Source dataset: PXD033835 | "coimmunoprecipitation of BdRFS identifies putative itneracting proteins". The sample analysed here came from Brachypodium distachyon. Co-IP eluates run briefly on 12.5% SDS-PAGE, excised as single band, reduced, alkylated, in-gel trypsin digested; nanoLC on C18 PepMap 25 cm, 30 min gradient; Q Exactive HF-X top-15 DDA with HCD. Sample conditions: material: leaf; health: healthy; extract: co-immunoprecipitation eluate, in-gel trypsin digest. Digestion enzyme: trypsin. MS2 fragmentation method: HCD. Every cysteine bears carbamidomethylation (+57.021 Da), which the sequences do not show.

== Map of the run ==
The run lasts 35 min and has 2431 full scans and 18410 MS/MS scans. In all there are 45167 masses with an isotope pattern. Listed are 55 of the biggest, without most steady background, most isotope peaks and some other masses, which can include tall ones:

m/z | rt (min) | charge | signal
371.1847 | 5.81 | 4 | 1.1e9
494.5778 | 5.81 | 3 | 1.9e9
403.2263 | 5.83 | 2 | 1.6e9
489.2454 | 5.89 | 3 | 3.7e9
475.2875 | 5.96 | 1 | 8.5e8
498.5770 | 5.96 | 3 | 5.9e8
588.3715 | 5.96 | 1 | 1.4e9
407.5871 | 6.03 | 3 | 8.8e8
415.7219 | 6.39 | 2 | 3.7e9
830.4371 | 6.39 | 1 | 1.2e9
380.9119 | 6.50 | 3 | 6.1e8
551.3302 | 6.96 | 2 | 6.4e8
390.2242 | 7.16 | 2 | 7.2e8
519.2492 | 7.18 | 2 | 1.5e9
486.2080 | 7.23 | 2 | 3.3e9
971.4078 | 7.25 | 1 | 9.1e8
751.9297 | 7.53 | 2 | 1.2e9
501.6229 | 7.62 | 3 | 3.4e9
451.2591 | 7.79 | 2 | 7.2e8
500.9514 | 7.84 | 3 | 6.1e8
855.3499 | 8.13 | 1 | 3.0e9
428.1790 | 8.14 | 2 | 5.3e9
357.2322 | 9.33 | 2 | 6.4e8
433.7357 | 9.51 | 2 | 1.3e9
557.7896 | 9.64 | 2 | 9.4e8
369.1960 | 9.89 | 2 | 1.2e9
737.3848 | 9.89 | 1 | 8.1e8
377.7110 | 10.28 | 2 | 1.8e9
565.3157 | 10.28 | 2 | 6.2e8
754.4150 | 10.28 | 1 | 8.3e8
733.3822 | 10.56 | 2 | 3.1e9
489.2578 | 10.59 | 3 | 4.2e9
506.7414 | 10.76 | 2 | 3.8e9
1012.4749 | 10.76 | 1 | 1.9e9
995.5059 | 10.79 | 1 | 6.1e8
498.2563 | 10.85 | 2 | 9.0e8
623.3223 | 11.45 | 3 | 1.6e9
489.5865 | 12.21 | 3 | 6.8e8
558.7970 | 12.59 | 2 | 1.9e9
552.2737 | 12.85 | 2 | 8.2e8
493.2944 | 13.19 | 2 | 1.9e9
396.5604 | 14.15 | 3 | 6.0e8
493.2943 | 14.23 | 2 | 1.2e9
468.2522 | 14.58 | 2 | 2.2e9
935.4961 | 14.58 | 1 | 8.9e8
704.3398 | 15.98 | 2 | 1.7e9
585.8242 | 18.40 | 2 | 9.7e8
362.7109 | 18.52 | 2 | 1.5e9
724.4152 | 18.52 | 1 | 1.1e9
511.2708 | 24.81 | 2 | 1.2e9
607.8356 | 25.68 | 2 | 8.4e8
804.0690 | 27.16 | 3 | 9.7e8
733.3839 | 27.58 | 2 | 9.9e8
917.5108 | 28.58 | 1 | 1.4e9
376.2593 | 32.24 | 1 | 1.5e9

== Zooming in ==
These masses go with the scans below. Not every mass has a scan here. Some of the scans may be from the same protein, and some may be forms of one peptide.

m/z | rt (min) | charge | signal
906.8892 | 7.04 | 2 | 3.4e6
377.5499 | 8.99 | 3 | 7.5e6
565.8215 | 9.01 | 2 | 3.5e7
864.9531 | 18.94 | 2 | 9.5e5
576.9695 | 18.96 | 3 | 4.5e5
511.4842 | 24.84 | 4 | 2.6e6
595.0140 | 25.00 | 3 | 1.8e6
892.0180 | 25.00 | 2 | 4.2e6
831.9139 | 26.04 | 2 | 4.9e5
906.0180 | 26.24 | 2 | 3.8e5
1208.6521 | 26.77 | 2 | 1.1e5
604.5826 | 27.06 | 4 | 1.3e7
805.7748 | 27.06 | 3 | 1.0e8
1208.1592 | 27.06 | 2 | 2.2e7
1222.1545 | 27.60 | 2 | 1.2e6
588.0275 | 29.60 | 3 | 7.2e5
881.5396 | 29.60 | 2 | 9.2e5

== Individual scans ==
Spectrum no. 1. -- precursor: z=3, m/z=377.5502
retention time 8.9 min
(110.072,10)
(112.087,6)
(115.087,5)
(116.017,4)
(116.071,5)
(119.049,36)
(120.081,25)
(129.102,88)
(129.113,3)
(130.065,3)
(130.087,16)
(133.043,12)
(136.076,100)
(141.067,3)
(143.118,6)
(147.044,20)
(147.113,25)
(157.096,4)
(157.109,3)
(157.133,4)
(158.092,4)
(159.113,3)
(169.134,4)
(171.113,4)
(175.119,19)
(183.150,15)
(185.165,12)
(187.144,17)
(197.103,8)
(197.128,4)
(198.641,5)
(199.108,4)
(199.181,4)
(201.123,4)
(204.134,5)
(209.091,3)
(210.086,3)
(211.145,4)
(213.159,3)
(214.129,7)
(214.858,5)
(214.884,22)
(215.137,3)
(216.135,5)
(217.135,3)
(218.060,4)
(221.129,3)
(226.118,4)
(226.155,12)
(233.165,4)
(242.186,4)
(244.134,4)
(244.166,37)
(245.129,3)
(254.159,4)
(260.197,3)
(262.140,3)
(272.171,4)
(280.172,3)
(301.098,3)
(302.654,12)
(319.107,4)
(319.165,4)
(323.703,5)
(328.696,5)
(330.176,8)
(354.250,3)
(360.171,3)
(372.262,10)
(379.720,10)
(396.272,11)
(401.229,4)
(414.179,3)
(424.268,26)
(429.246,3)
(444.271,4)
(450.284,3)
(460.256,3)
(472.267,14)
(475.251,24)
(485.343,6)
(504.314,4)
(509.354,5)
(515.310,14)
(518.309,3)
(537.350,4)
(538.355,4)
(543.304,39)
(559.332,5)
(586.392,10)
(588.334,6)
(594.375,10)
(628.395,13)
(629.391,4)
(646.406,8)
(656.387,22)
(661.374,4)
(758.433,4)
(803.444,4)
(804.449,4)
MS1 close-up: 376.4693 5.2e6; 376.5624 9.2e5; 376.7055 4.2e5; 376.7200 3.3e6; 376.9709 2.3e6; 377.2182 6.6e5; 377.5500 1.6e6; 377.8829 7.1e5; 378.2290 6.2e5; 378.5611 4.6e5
Marked peaks: {"y1": 147.113, "y2": 262.140, "y3": 319.165, "y5": 475.251, "y6": 588.334, "b2": 254.159, "b3": 401.229, "b4": 472.267, "b5": 543.304, "b6": 656.387, "b6^2": 328.696, "y1-H2O": 129.102, "y1-NH3": 130.087, "a1": 129.113, "a4": 444.271, "a5": 515.310, "a6": 628.395, "imm. R-NH3": 112.087, "imm. F": 120.081}
Best hit: RPFAAIVGGS(+27.99)K
Reliability: strong, 85%
From: Phosphoglycerate kinase (LOC100831948, I1HI26)

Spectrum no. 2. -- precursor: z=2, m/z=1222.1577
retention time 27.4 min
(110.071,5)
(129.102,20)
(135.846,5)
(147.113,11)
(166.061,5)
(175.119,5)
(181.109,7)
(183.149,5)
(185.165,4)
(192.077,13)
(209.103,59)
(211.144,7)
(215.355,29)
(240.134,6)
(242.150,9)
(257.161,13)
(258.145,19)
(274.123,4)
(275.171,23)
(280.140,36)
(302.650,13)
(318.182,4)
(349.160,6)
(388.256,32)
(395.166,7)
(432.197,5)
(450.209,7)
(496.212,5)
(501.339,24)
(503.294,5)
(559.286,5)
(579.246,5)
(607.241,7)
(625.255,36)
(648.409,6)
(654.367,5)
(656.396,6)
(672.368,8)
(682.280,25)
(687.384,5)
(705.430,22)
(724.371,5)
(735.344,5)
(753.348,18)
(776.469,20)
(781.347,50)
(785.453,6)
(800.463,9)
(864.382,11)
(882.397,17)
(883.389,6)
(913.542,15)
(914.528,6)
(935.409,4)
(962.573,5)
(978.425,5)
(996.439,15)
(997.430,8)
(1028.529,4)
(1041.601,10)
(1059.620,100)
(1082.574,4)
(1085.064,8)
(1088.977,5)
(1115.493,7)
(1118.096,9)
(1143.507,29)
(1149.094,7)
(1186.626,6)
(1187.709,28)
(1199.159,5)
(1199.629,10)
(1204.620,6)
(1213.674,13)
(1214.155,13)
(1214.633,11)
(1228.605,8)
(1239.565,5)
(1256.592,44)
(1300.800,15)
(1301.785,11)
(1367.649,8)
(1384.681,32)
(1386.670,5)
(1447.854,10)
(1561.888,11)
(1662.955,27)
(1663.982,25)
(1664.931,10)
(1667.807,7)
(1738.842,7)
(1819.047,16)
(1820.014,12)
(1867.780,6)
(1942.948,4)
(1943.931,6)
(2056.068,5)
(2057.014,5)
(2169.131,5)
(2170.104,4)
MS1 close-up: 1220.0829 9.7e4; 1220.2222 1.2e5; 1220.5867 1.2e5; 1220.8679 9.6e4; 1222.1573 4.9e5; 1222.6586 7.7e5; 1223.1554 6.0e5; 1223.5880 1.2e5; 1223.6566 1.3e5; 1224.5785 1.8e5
Marked peaks: {"y1": 147.113, "y2": 275.171, "y3": 388.256, "y4": 501.339, "y5": 648.409, "y6": 705.430, "y7": 776.469, "y9": 962.573, "y10": 1059.620, "y11": 1187.709, "y12": 1300.800, "y13": 1447.854, "y14": 1561.888, "y15": 1662.955, "y17": 1819.047, "y20^2": 1082.574, "y21^2": 1118.096, "y22^2": 1186.626, "b2": 209.103, "b3": 280.140, "b4": 395.166, "b5": 496.212, "b6": 625.255, "b7": 682.280, "b8": 781.347, "b9": 882.397, "b10": 996.439, "b11": 1143.507, "b12": 1256.592, "b13": 1384.681, "b16": 1667.807, "b19": 1942.948, "b20": 2056.068, "b20^2": 1028.529, "b21": 2169.131, "b21^2": 1085.064, "b22^2": 1149.094, "y1-H2O": 129.102, "y2-H2O": 257.161, "y2-NH3": 258.145, "y10-H2O": 1041.601, "b6-H2O": 607.241, "b9-H2O": 864.382, "b10-H2O": 978.425, "b12-NH3": 1239.565, "b13-NH3": 1367.649, "a2": 181.109, "a8": 753.348, "internal-LQ": 242.150, "internal-GFL": 318.182, "internal-NFLK": 503.294, "internal-PSVAGF": 559.286, "imm. H": 110.071}
Best hit: AHAS(+27.99)TEGVTNFLKPSVAGFLLQK
Reliability: weak, 55%
Could also be: AHAST(+27.99)EGVTNFLKPSVAGFLLQK, very weak, 30%
From: Phosphoglycerate kinase (LOC100831948, I1HI26)

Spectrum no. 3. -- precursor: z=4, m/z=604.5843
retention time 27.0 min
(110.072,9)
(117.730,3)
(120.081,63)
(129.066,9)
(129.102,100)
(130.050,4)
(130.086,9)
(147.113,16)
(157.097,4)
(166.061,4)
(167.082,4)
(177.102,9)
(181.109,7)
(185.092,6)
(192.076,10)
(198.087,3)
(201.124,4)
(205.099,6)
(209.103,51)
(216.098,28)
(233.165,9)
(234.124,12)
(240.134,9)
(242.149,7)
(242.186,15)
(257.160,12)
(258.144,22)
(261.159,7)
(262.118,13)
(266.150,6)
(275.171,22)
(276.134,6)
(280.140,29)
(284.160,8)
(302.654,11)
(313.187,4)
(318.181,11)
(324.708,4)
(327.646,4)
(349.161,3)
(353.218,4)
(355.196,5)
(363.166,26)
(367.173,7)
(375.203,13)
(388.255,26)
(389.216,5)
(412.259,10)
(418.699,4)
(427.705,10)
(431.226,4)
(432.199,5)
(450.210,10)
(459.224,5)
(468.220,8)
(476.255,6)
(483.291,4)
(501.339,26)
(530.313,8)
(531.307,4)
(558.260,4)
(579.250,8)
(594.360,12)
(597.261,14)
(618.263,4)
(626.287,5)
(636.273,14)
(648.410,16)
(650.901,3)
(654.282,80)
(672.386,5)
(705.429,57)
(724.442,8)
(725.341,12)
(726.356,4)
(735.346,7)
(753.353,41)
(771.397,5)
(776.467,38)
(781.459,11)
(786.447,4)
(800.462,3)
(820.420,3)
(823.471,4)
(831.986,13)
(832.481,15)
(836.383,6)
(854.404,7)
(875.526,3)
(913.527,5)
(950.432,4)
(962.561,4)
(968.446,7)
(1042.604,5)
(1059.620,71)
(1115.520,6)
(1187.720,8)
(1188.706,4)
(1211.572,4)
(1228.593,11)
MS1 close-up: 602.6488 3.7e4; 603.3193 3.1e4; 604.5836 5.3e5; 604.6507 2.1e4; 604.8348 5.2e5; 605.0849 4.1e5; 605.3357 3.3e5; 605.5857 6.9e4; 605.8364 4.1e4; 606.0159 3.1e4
Marked peaks: {"y1": 147.113, "y2": 275.171, "y3": 388.255, "y4": 501.339, "y5": 648.410, "y5^2": 324.708, "y6": 705.429, "y6^2": 353.218, "y7": 776.467, "y8": 875.526, "y9": 962.561, "y10": 1059.620, "y10^2": 530.313, "y11": 1187.720, "y11^2": 594.360, "y12^2": 650.901, "y13^2": 724.442, "y13^3": 483.291, "y14^2": 781.459, "y15^2": 831.986, "b2": 209.103, "b3": 280.140, "b4": 367.173, "b5": 468.220, "b6": 597.261, "b7": 654.282, "b7^2": 327.646, "b8": 753.353, "b9": 854.404, "b9^2": 427.705, "b10": 968.446, "b11": 1115.520, "b11^2": 558.260, "b12": 1228.593, "b16^2": 820.420, "y1-H2O": 129.102, "y1-NH3": 130.086, "y2-H2O": 257.160, "y2-NH3": 258.144, "y10-NH3": 1042.604, "y15-NH3^2": 823.471, "b4-H2O": 349.161, "b5-H2O": 450.210, "b6-H2O": 579.250, "b7-H2O": 636.273, "b8-H2O": 735.346, "b9-H2O": 836.383, "b9-H2O^2": 418.699, "b10-H2O": 950.432, "b12-NH3": 1211.572, "a2": 181.109, "a7": 626.287, "internal-AG": 129.066, "internal-GV": 157.097, "internal-PS-H2O": 167.082, "internal-GF-CO": 177.102, "internal-PS": 185.092, "internal-TN-H2O": 198.087, "internal-VT": 201.124, "internal-GF": 205.099, "internal-TN": 216.098, "internal-FL-CO": 233.165, "internal-NF-CO": 234.124, "internal-LQ": 242.149, "internal-LK": 242.186, "internal-FL": 261.159, "internal-NF": 262.118, "internal-PSV-H2O": 266.150, "internal-AGF": 276.134, "internal-PSV": 284.160, "internal-KPS": 313.187, "internal-GFL": 318.181, "internal-PSVA": 355.196, "internal-TNF": 363.166, "internal-NFL": 375.203, "internal-AGFL": 389.216, "internal-KPSV": 412.259, "imm. H": 110.072, "imm. F": 120.081, "y15^2 isotope": 832.481}
Best hit: AHASTEGVTNFLKPSVAGFLLQK
Reliability: very strong, 99%
From: Phosphoglycerate kinase (LOC100831948, I1HI26)

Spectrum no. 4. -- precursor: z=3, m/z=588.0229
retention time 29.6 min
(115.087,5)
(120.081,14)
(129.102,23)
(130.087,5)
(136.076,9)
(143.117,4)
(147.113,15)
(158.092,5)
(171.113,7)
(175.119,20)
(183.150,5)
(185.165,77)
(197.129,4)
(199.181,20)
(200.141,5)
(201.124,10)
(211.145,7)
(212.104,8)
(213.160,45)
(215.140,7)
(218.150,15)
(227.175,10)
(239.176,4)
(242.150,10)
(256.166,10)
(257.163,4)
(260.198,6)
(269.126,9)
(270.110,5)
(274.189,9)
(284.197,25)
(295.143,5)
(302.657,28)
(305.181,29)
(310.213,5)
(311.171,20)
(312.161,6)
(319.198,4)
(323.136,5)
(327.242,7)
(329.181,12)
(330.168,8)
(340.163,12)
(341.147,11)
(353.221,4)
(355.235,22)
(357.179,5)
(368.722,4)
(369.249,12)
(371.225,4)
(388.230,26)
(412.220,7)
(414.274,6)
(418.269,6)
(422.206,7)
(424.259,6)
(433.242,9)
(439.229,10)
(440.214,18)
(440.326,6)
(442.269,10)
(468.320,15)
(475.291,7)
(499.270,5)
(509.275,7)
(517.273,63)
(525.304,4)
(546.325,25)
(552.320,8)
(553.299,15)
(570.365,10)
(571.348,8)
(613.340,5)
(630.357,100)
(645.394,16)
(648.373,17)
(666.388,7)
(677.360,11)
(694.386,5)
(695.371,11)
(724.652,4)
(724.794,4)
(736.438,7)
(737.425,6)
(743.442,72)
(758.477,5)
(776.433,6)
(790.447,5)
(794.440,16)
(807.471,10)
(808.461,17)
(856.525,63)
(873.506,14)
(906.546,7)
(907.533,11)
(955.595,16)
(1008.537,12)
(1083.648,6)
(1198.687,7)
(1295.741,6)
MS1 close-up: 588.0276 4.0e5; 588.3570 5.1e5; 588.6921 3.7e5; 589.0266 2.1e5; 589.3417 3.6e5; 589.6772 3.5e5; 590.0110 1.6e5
Marked peaks: {"y1": 175.119, "y2": 274.189, "y3": 388.230, "y4": 517.273, "y5": 630.357, "y6": 743.442, "y7": 856.525, "y8": 955.595, "y10": 1083.648, "b2": 213.160, "b3": 284.197, "b4": 355.235, "b5": 468.320, "b8": 736.438, "b9": 807.471, "b10": 906.546, "y1-NH3": 158.092, "y2-NH3": 257.163, "b9-NH3": 790.447, "a2": 185.165, "a4": 327.242, "a5": 440.326, "internal-VA-CO": 143.117, "internal-VA": 171.113, "internal-LP-CO": 183.150, "internal-LL-CO": 199.181, "internal-LP": 211.145, "internal-PN": 212.104, "internal-LL": 227.175, "internal-VAA": 242.150, "internal-AAL": 256.166, "internal-PNG": 269.126, "internal-PNGA": 340.163, "internal-AALP": 353.221, "internal-LEN": 357.179, "internal-PNGAV": 439.229}
Best hit: LVAALPNGAVLLLENVR
Reliability: very strong, 99%
From: Phosphoglycerate kinase (LOC100831948, I1HI26)

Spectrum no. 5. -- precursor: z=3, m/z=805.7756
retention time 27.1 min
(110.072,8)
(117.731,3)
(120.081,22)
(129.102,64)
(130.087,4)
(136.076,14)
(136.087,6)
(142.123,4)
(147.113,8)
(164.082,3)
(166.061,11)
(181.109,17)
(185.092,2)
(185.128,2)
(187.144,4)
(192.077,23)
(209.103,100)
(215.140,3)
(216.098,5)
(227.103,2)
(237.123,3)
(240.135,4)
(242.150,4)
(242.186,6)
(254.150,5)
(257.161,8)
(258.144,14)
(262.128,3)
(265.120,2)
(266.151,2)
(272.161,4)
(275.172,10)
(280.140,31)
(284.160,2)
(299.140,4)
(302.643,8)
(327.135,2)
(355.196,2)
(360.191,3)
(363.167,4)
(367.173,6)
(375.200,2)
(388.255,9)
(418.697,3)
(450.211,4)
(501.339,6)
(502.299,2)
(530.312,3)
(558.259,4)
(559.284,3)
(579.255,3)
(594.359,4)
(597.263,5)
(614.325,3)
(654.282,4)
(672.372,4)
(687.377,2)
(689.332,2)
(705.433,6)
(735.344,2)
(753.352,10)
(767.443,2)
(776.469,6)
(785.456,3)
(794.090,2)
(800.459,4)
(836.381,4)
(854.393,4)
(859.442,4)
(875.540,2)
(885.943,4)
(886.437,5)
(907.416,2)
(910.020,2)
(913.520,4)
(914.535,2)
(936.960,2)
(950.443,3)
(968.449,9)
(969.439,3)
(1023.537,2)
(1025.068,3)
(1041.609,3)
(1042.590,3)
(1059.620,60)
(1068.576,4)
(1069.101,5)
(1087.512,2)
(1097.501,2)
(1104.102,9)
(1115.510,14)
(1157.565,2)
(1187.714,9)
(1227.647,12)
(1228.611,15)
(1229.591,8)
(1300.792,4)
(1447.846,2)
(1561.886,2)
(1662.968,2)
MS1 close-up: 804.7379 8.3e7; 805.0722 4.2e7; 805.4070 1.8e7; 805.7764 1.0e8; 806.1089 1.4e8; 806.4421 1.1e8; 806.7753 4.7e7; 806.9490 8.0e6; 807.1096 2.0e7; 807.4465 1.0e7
Same neutral mass as scan 3, at another charge and at about the same time. Recurring here: that scan's y4, y6, y7, y8, y10, y10^2, y11 and y11^2.
Marked peaks: {"y1": 147.113, "y2": 275.172, "y3": 388.255, "y4": 501.339, "y6": 705.433, "y7": 776.469, "y8": 875.540, "y10": 1059.620, "y10^2": 530.312, "y11": 1187.714, "y11^2": 594.359, "y12": 1300.792, "y13": 1447.846, "y14": 1561.886, "y15": 1662.968, "y17^2": 910.020, "y19^2": 1025.068, "y20^2": 1068.576, "y21^2": 1104.102, "b2": 209.103, "b3": 280.140, "b4": 367.173, "b6": 597.263, "b6^2": 299.140, "b7": 654.282, "b8": 753.352, "b9": 854.393, "b10": 968.449, "b11": 1115.510, "b11^2": 558.259, "b12": 1228.611, "y1-H2O": 129.102, "y1-NH3": 130.087, "y2-H2O": 257.161, "y2-NH3": 258.144, "y10-H2O": 1041.609, "y10-NH3": 1042.590, "b3-H2O": 262.128, "b5-H2O": 450.211, "b6-H2O": 579.255, "b8-H2O": 735.344, "b9-H2O": 836.381, "b9-H2O^2": 418.697, "b10-H2O": 950.443, "b11-H2O": 1097.501, "a2": 181.109, "a11": 1087.512, "internal-PS": 185.092, "internal-TN": 216.098, "internal-LQ": 242.150, "internal-LK": 242.186, "internal-PSV-H2O": 266.151, "internal-PSV": 284.160, "internal-PSVA": 355.196, "internal-TNF": 363.167, "internal-NFL": 375.200, "internal-FLLQ": 502.299, "internal-PSVAGF": 559.284, "imm. H": 110.072, "imm. F": 120.081}
Best hit: AHASTEGVTNFLKPSVAGFLLQK
Reliability: very strong, 99%
From: Phosphoglycerate kinase (LOC100831948, I1HI26)

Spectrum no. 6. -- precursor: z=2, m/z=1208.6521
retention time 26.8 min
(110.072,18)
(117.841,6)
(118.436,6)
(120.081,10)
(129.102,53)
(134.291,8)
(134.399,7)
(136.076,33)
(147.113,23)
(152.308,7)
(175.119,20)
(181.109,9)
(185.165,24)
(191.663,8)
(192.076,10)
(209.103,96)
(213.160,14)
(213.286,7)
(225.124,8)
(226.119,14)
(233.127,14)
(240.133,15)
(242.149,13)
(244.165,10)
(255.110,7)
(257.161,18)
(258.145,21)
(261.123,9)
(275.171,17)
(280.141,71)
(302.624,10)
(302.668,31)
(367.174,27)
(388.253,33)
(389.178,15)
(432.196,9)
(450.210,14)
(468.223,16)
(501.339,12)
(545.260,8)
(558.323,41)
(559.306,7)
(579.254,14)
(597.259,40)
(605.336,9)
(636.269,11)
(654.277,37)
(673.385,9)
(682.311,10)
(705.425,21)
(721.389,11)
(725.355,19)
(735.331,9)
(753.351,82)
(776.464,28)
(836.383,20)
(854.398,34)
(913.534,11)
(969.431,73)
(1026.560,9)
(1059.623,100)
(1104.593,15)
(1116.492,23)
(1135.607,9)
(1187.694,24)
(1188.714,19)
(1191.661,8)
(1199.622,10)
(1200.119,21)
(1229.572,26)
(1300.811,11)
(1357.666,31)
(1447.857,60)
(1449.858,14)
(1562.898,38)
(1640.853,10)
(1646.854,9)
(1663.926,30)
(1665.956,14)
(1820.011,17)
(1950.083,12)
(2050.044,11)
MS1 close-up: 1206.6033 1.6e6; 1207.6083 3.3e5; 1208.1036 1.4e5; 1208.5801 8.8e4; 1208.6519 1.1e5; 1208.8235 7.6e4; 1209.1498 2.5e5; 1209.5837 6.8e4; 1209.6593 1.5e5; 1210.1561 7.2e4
Relative to scan 3, this peptide measures about 0.98 Da heavier. Shared peaks include scan 3's y1, y2, y3, y4, y6, y7, y10 and y11. Shifted by that mass: scan 3's b10 to 969.431, b11 to 1116.492, b12 to 1229.572.
Marked peaks: {"y1": 147.113, "y2": 275.171, "y3": 388.253, "y4": 501.339, "y6": 705.425, "y7": 776.464, "y10": 1059.623, "y11": 1187.694, "y12": 1300.811, "y13": 1447.857, "y14": 1562.898, "y15": 1663.926, "y17": 1820.011, "y21^2": 1104.593, "b2": 209.103, "b3": 280.141, "b4": 367.174, "b5": 468.223, "b6": 597.259, "b7": 654.277, "b8": 753.351, "b9": 854.398, "b10": 969.431, "b11": 1116.492, "b12": 1229.572, "b13": 1357.666, "b16": 1640.853, "b22^2": 1135.607, "y1-H2O": 129.102, "y2-H2O": 257.161, "y2-NH3": 258.145, "b5-H2O": 450.210, "b6-H2O": 579.254, "b7-H2O": 636.269, "b8-H2O": 735.331, "b9-H2O": 836.383, "a2": 181.109, "a8": 725.355, "precursor-H2O^2": 1199.622, "precursor-NH3^2": 1200.119, "internal-LQ": 242.149, "imm. H": 110.072, "imm. F": 120.081}
Best hit: AHASTEGVTN(+0.98)FLKPSVAGFLLQK
Reliability: very strong, 99%
From: Phosphoglycerate kinase (LOC100831948, I1HI26)

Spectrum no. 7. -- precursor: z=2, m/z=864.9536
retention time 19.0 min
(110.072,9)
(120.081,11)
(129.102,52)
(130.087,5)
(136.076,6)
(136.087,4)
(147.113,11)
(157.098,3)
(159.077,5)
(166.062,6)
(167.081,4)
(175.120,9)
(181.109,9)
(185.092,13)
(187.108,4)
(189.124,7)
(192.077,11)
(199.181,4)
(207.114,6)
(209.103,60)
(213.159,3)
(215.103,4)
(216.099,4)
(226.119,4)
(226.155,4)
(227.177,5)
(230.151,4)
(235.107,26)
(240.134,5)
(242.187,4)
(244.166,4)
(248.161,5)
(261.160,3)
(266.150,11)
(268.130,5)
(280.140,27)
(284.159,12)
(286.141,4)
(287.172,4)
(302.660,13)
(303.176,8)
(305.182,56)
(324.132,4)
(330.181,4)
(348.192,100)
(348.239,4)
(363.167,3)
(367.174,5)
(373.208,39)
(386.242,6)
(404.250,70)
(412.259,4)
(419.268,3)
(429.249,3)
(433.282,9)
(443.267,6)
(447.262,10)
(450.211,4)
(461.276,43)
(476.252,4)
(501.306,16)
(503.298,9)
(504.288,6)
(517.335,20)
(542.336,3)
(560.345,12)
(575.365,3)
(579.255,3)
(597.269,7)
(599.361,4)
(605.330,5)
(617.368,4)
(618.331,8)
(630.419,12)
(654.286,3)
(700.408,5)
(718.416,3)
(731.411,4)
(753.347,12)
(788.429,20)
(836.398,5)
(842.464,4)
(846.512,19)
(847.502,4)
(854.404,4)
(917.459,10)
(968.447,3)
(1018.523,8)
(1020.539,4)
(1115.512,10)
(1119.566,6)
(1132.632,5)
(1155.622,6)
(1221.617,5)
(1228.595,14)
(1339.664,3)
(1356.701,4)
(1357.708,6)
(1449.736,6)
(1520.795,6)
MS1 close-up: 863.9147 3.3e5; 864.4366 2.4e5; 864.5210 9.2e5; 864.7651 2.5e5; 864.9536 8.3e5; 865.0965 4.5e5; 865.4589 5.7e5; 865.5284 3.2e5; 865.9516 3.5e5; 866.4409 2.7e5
Compared with scan 5, the neutral mass is about 686.41 Da lighter. Recurring here: scan 5's b4, b6, b7, b8, b9, b10, b11 and b12. Shifted by that mass: scan 5's y8 to 189.124 (y2 here), y10 to 373.208 (y4 here), y11 to 501.306 (y5 here).
Marked peaks: {"y2": 189.124, "y4": 373.208, "y5": 501.306, "y11": 1132.632, "y14": 1449.736, "y15": 1520.795, "b2": 209.103, "b3": 280.140, "b4": 367.174, "b6": 597.269, "b7": 654.286, "b8": 753.347, "b9": 854.404, "b10": 968.447, "b11": 1115.512, "b12": 1228.595, "b13": 1356.701, "y8-H2O^2": 429.249, "b5-H2O": 450.211, "b6-H2O": 579.255, "b9-H2O": 836.398, "b13-NH3": 1339.664, "a2": 181.109, "internal-PSV-H2O": 266.150, "internal-EGV-H2O": 268.130, "internal-PSV": 284.159, "internal-EGV": 286.141, "internal-TNF": 363.167, "internal-KPSV": 412.259, "internal-TNFL": 476.252, "internal-NFLK": 503.298, "imm. H": 110.072, "imm. F": 120.081, "b13 isotope": 1357.708}
Best hit: AHASTEGVTNFLKPSVA
Reliability: very strong, 99%
From: Phosphoglycerate kinase (LOC100831948, I1HI26)

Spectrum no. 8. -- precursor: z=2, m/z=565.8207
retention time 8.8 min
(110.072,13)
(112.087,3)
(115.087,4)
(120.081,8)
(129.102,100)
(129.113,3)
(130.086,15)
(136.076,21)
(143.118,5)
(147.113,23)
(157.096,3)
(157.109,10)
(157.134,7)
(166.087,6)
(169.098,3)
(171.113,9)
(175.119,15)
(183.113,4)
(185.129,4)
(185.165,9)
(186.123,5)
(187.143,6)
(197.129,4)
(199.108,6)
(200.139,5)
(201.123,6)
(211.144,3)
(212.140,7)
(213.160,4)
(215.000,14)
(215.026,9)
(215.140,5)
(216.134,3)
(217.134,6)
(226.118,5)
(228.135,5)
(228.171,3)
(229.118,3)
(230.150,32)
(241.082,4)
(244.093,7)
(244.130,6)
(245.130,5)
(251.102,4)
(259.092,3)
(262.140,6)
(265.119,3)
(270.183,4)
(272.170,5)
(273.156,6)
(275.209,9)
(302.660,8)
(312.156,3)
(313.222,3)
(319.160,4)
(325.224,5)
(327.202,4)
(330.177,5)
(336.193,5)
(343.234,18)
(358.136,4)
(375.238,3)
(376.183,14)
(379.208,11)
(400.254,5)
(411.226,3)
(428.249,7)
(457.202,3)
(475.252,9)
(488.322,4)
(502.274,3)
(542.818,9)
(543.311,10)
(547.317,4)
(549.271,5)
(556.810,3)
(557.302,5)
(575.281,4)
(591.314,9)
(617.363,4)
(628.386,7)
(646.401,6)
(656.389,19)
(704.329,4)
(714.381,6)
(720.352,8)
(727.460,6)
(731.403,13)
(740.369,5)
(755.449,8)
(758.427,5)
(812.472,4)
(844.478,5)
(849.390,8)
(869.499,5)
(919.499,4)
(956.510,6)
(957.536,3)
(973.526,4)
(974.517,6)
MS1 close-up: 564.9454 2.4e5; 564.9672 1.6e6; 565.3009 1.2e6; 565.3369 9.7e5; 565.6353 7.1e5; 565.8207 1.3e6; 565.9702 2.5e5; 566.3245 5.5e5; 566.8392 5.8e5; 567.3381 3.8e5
The same neutral mass as scan 1, at another charge and at about the same time. The peaks in common include that scan's b5, b6, y1, y2, y3 and y5.
Marked peaks: {"y1": 147.113, "y2": 262.140, "y3": 319.160, "y4": 376.183, "y5": 475.252, "y10": 974.517, "b5": 543.311, "b6": 656.389, "b7": 755.449, "b8": 812.472, "b9": 869.499, "y1-H2O": 129.102, "y1-NH3": 130.086, "y2-H2O": 244.130, "y10-H2O": 956.510, "a1": 129.113, "a7": 727.460, "precursor-H2O^2": 556.810, "precursor-NH3^2": 557.302, "internal-IVG": 270.183, "internal-IVGG": 327.202, "imm. R-NH3": 112.087, "imm. F": 120.081}
Best hit: RPFAAIVGGS(+27.99)K
Reliability: strong, 90%
From: Phosphoglycerate kinase (LOC100831948, I1HI26)

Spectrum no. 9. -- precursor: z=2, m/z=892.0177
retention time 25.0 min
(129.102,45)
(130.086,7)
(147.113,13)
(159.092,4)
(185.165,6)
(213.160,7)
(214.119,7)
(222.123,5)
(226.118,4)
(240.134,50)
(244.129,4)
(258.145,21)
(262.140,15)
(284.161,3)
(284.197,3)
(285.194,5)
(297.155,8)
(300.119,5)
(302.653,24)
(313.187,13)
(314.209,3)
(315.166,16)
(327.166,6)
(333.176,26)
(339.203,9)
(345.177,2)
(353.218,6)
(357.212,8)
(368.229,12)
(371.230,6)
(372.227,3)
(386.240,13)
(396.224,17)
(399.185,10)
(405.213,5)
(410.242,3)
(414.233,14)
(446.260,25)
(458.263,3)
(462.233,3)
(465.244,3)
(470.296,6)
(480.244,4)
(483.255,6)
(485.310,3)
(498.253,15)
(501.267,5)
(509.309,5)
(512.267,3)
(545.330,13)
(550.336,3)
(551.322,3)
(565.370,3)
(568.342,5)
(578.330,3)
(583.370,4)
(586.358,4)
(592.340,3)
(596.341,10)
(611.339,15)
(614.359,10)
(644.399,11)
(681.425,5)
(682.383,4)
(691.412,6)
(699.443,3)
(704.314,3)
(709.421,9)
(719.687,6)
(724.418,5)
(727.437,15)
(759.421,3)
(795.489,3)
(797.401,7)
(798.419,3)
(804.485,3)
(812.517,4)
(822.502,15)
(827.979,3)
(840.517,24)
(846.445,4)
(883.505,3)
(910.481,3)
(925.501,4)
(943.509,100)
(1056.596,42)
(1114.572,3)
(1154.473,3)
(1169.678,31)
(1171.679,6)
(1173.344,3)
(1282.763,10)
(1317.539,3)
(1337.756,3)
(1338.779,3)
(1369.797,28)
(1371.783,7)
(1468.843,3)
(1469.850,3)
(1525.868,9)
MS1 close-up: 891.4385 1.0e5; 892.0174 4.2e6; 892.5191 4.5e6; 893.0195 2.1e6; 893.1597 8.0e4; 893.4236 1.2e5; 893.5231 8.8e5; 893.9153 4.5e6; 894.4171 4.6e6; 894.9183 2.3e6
Marked peaks: {"y1": 147.113, "y2": 262.140, "y3": 333.176, "y4": 446.260, "y5": 545.330, "y6": 644.399, "y7": 759.421, "y8": 846.445, "y9": 943.509, "y10": 1056.596, "y11": 1169.678, "y12": 1282.763, "y13": 1369.797, "y14": 1468.843, "y15": 1525.868, "b2": 258.145, "b3": 315.166, "b4": 414.233, "b5": 501.267, "b6": 614.359, "b7": 727.437, "b8": 840.517, "b13": 1337.756, "y1-H2O": 129.102, "y1-NH3": 130.086, "y2-H2O": 244.129, "y9-H2O": 925.501, "b2-H2O": 240.134, "b3-H2O": 297.155, "b4-H2O": 396.224, "b5-H2O": 483.255, "b6-H2O": 596.341, "b7-H2O": 709.421, "b8-H2O": 822.502, "b12-NH3^2": 611.339, "a4": 386.240, "a6": 586.358, "a7": 699.443, "precursor-NH3^2": 883.505, "internal-VI-CO": 185.165, "internal-VI": 213.160, "internal-VIA": 284.197, "internal-KGV": 285.194, "internal-PSD": 300.119, "internal-SLL": 314.209, "internal-GVSL": 357.212, "internal-KGVS": 372.227, "internal-PSDV": 399.185, "internal-PSDVV": 498.253, "y14 isotope": 1469.850}
Best hit: EKGVSLLLPSDVVIADK
Reliability: very strong, 99%
From: Phosphoglycerate kinase (LOC100831948, I1HI26)

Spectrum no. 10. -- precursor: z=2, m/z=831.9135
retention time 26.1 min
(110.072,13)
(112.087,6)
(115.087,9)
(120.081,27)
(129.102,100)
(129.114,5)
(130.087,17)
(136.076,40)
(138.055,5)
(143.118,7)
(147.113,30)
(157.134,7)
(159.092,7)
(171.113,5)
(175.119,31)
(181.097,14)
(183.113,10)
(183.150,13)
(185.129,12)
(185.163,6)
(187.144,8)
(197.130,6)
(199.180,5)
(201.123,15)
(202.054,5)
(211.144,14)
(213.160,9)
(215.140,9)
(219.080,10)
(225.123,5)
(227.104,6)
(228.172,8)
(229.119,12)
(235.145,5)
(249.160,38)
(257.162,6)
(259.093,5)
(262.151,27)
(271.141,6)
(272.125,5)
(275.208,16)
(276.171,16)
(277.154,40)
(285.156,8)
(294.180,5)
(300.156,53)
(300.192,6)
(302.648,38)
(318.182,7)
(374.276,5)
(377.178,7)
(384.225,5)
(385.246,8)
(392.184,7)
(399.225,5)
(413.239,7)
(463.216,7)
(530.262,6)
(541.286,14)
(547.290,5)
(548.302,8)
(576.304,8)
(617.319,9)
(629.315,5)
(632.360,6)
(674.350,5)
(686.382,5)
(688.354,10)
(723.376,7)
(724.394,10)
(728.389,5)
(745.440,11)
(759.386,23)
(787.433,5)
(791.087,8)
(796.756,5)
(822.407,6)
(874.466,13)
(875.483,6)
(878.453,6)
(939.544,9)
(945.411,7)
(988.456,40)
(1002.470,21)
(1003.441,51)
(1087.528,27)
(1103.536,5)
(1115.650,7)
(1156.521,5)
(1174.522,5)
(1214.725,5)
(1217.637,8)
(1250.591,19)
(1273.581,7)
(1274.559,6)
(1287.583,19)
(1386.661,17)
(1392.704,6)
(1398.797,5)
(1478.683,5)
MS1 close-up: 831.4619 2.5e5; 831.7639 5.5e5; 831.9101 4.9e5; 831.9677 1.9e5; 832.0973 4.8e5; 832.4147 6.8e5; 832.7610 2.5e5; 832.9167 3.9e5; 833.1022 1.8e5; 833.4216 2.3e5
Marked peaks: {"y1": 175.119, "y5": 541.286, "y6": 688.354, "y7": 759.386, "y9": 988.456, "y10": 1087.528, "y11": 1250.591, "b2": 185.129, "b3": 300.156, "b4": 413.239, "b5": 576.304, "a2": 157.134, "a4": 385.246, "internal-DLY": 392.184, "internal-ADLY": 463.216, "imm. H": 110.072, "imm. R-NH3": 112.087, "imm. F": 120.081, "imm. R": 129.114, "imm. Y": 136.076}
Best hit: LADLYVNDAFGTAHR
Reliability: very strong, 99%
From: Phosphoglycerate kinase (LOC100831948, I1HI26)

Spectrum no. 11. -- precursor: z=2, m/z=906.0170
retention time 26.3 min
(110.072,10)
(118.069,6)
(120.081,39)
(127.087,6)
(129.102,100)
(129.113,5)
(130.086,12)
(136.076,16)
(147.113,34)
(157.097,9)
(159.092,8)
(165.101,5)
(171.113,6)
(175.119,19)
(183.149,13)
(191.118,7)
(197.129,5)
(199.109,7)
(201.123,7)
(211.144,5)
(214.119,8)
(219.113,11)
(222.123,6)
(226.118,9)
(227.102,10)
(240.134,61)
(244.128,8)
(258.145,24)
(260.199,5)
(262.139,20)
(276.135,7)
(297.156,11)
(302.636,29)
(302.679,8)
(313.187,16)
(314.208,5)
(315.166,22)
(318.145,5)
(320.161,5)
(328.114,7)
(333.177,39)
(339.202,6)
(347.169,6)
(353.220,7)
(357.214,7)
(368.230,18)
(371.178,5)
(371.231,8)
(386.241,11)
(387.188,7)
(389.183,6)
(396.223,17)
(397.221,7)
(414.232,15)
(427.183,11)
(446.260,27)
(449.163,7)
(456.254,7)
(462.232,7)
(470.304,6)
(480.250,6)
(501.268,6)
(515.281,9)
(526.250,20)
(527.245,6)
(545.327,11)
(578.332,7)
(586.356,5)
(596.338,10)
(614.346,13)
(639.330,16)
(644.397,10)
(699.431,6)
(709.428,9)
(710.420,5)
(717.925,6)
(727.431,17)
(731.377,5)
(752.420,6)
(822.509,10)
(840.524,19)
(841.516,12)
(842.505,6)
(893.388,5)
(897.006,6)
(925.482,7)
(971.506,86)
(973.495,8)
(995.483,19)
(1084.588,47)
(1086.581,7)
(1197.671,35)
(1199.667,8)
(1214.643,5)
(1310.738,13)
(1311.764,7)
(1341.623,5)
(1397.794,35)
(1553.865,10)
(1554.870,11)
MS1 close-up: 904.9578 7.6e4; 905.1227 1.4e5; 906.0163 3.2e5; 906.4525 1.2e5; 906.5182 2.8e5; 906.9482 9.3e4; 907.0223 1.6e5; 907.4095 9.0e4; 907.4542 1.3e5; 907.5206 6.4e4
Against scan 9, the neutral mass is about 28.00 Da heavier. The peaks in common include scan 9's b7, b8, y1, y2, y3, y4, y5 and y6. Shifted by that mass: scan 9's y9 to 971.506, y10 to 1084.588, y11 to 1197.671, y12 to 1310.738, y13 to 1397.794.
Marked peaks: {"y1": 147.113, "y2": 262.139, "y3": 333.177, "y4": 446.260, "y5": 545.327, "y6": 644.397, "y9": 971.506, "y10": 1084.588, "y11": 1197.671, "y12": 1310.738, "y13": 1397.794, "y15": 1553.865, "b2": 258.145, "b3": 315.166, "b4": 414.232, "b5": 501.268, "b6": 614.346, "b7": 727.431, "b8": 840.524, "y1-H2O": 129.102, "y1-NH3": 130.086, "y2-H2O": 244.128, "b2-H2O": 240.134, "b3-H2O": 297.156, "b4-H2O": 396.223, "b6-H2O": 596.338, "b7-H2O": 709.428, "b7-NH3": 710.420, "b8-H2O": 822.509, "a4": 386.241, "a6": 586.356, "precursor-H2O^2": 897.006, "internal-GV": 157.097, "internal-LP-CO": 183.149, "internal-SL": 201.123, "internal-LP": 211.144, "internal-SLL": 314.208, "internal-PS(+27.99)D": 328.114, "internal-GVSL": 357.214, "internal-PS(+27.99)DV": 427.183, "internal-PS(+27.99)DVV": 526.250, "internal-PS(+27.99)DVVI": 639.330, "y15 isotope": 1554.870}
Best hit: EKGVSLLLPS(+27.99)DVVIADK
Reliability: strong, 85%
From: Phosphoglycerate kinase (LOC100831948, I1HI26)

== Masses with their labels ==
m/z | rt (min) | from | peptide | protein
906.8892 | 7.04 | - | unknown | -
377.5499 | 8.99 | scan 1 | RPFAAIVGGS(+27.99)K | Phosphoglycerate kinase (I1HI26)
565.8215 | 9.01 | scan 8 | RPFAAIVGGS(+27.99)K | Phosphoglycerate kinase (I1HI26)
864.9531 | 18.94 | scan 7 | AHASTEGVTNFLKPSVA | Phosphoglycerate kinase (I1HI26)
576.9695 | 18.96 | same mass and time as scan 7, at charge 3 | AHASTEGVTNFLKPSVA | Phosphoglycerate kinase (I1HI26)
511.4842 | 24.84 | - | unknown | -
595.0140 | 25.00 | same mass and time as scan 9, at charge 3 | EKGVSLLLPSDVVIADK | Phosphoglycerate kinase (I1HI26)
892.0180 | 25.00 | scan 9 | EKGVSLLLPSDVVIADK | Phosphoglycerate kinase (I1HI26)
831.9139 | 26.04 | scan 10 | LADLYVNDAFGTAHR | Phosphoglycerate kinase (I1HI26)
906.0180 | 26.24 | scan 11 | EKGVSLLLPS(+27.99)DVVIADK | Phosphoglycerate kinase (I1HI26)
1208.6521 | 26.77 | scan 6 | AHASTEGVTN(+0.98)FLKPSVAGFLLQK | Phosphoglycerate kinase (I1HI26)
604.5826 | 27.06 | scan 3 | AHASTEGVTNFLKPSVAGFLLQK | Phosphoglycerate kinase (I1HI26)
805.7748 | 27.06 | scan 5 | AHASTEGVTNFLKPSVAGFLLQK | Phosphoglycerate kinase (I1HI26)
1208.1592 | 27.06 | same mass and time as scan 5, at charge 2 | AHASTEGVTNFLKPSVAGFLLQK | Phosphoglycerate kinase (I1HI26)
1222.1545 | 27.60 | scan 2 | AHAS(+27.99)TEGVTNFLKPSVAGFLLQK (site uncertain) | Phosphoglycerate kinase (I1HI26)
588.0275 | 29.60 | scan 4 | LVAALPNGAVLLLENVR | Phosphoglycerate kinase (I1HI26)
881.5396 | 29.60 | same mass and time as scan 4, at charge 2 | LVAALPNGAVLLLENVR | Phosphoglycerate kinase (I1HI26)

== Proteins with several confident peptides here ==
- Scans 1, 2, 3, 4, 5, 6, 7, 8, 9, 10 and 11: 6 peptides of Phosphoglycerate kinase (LOC100831948, I1HI26). These scans cover residues 179-195, 214-251, 265-275 and 333-349 of its 482 residues.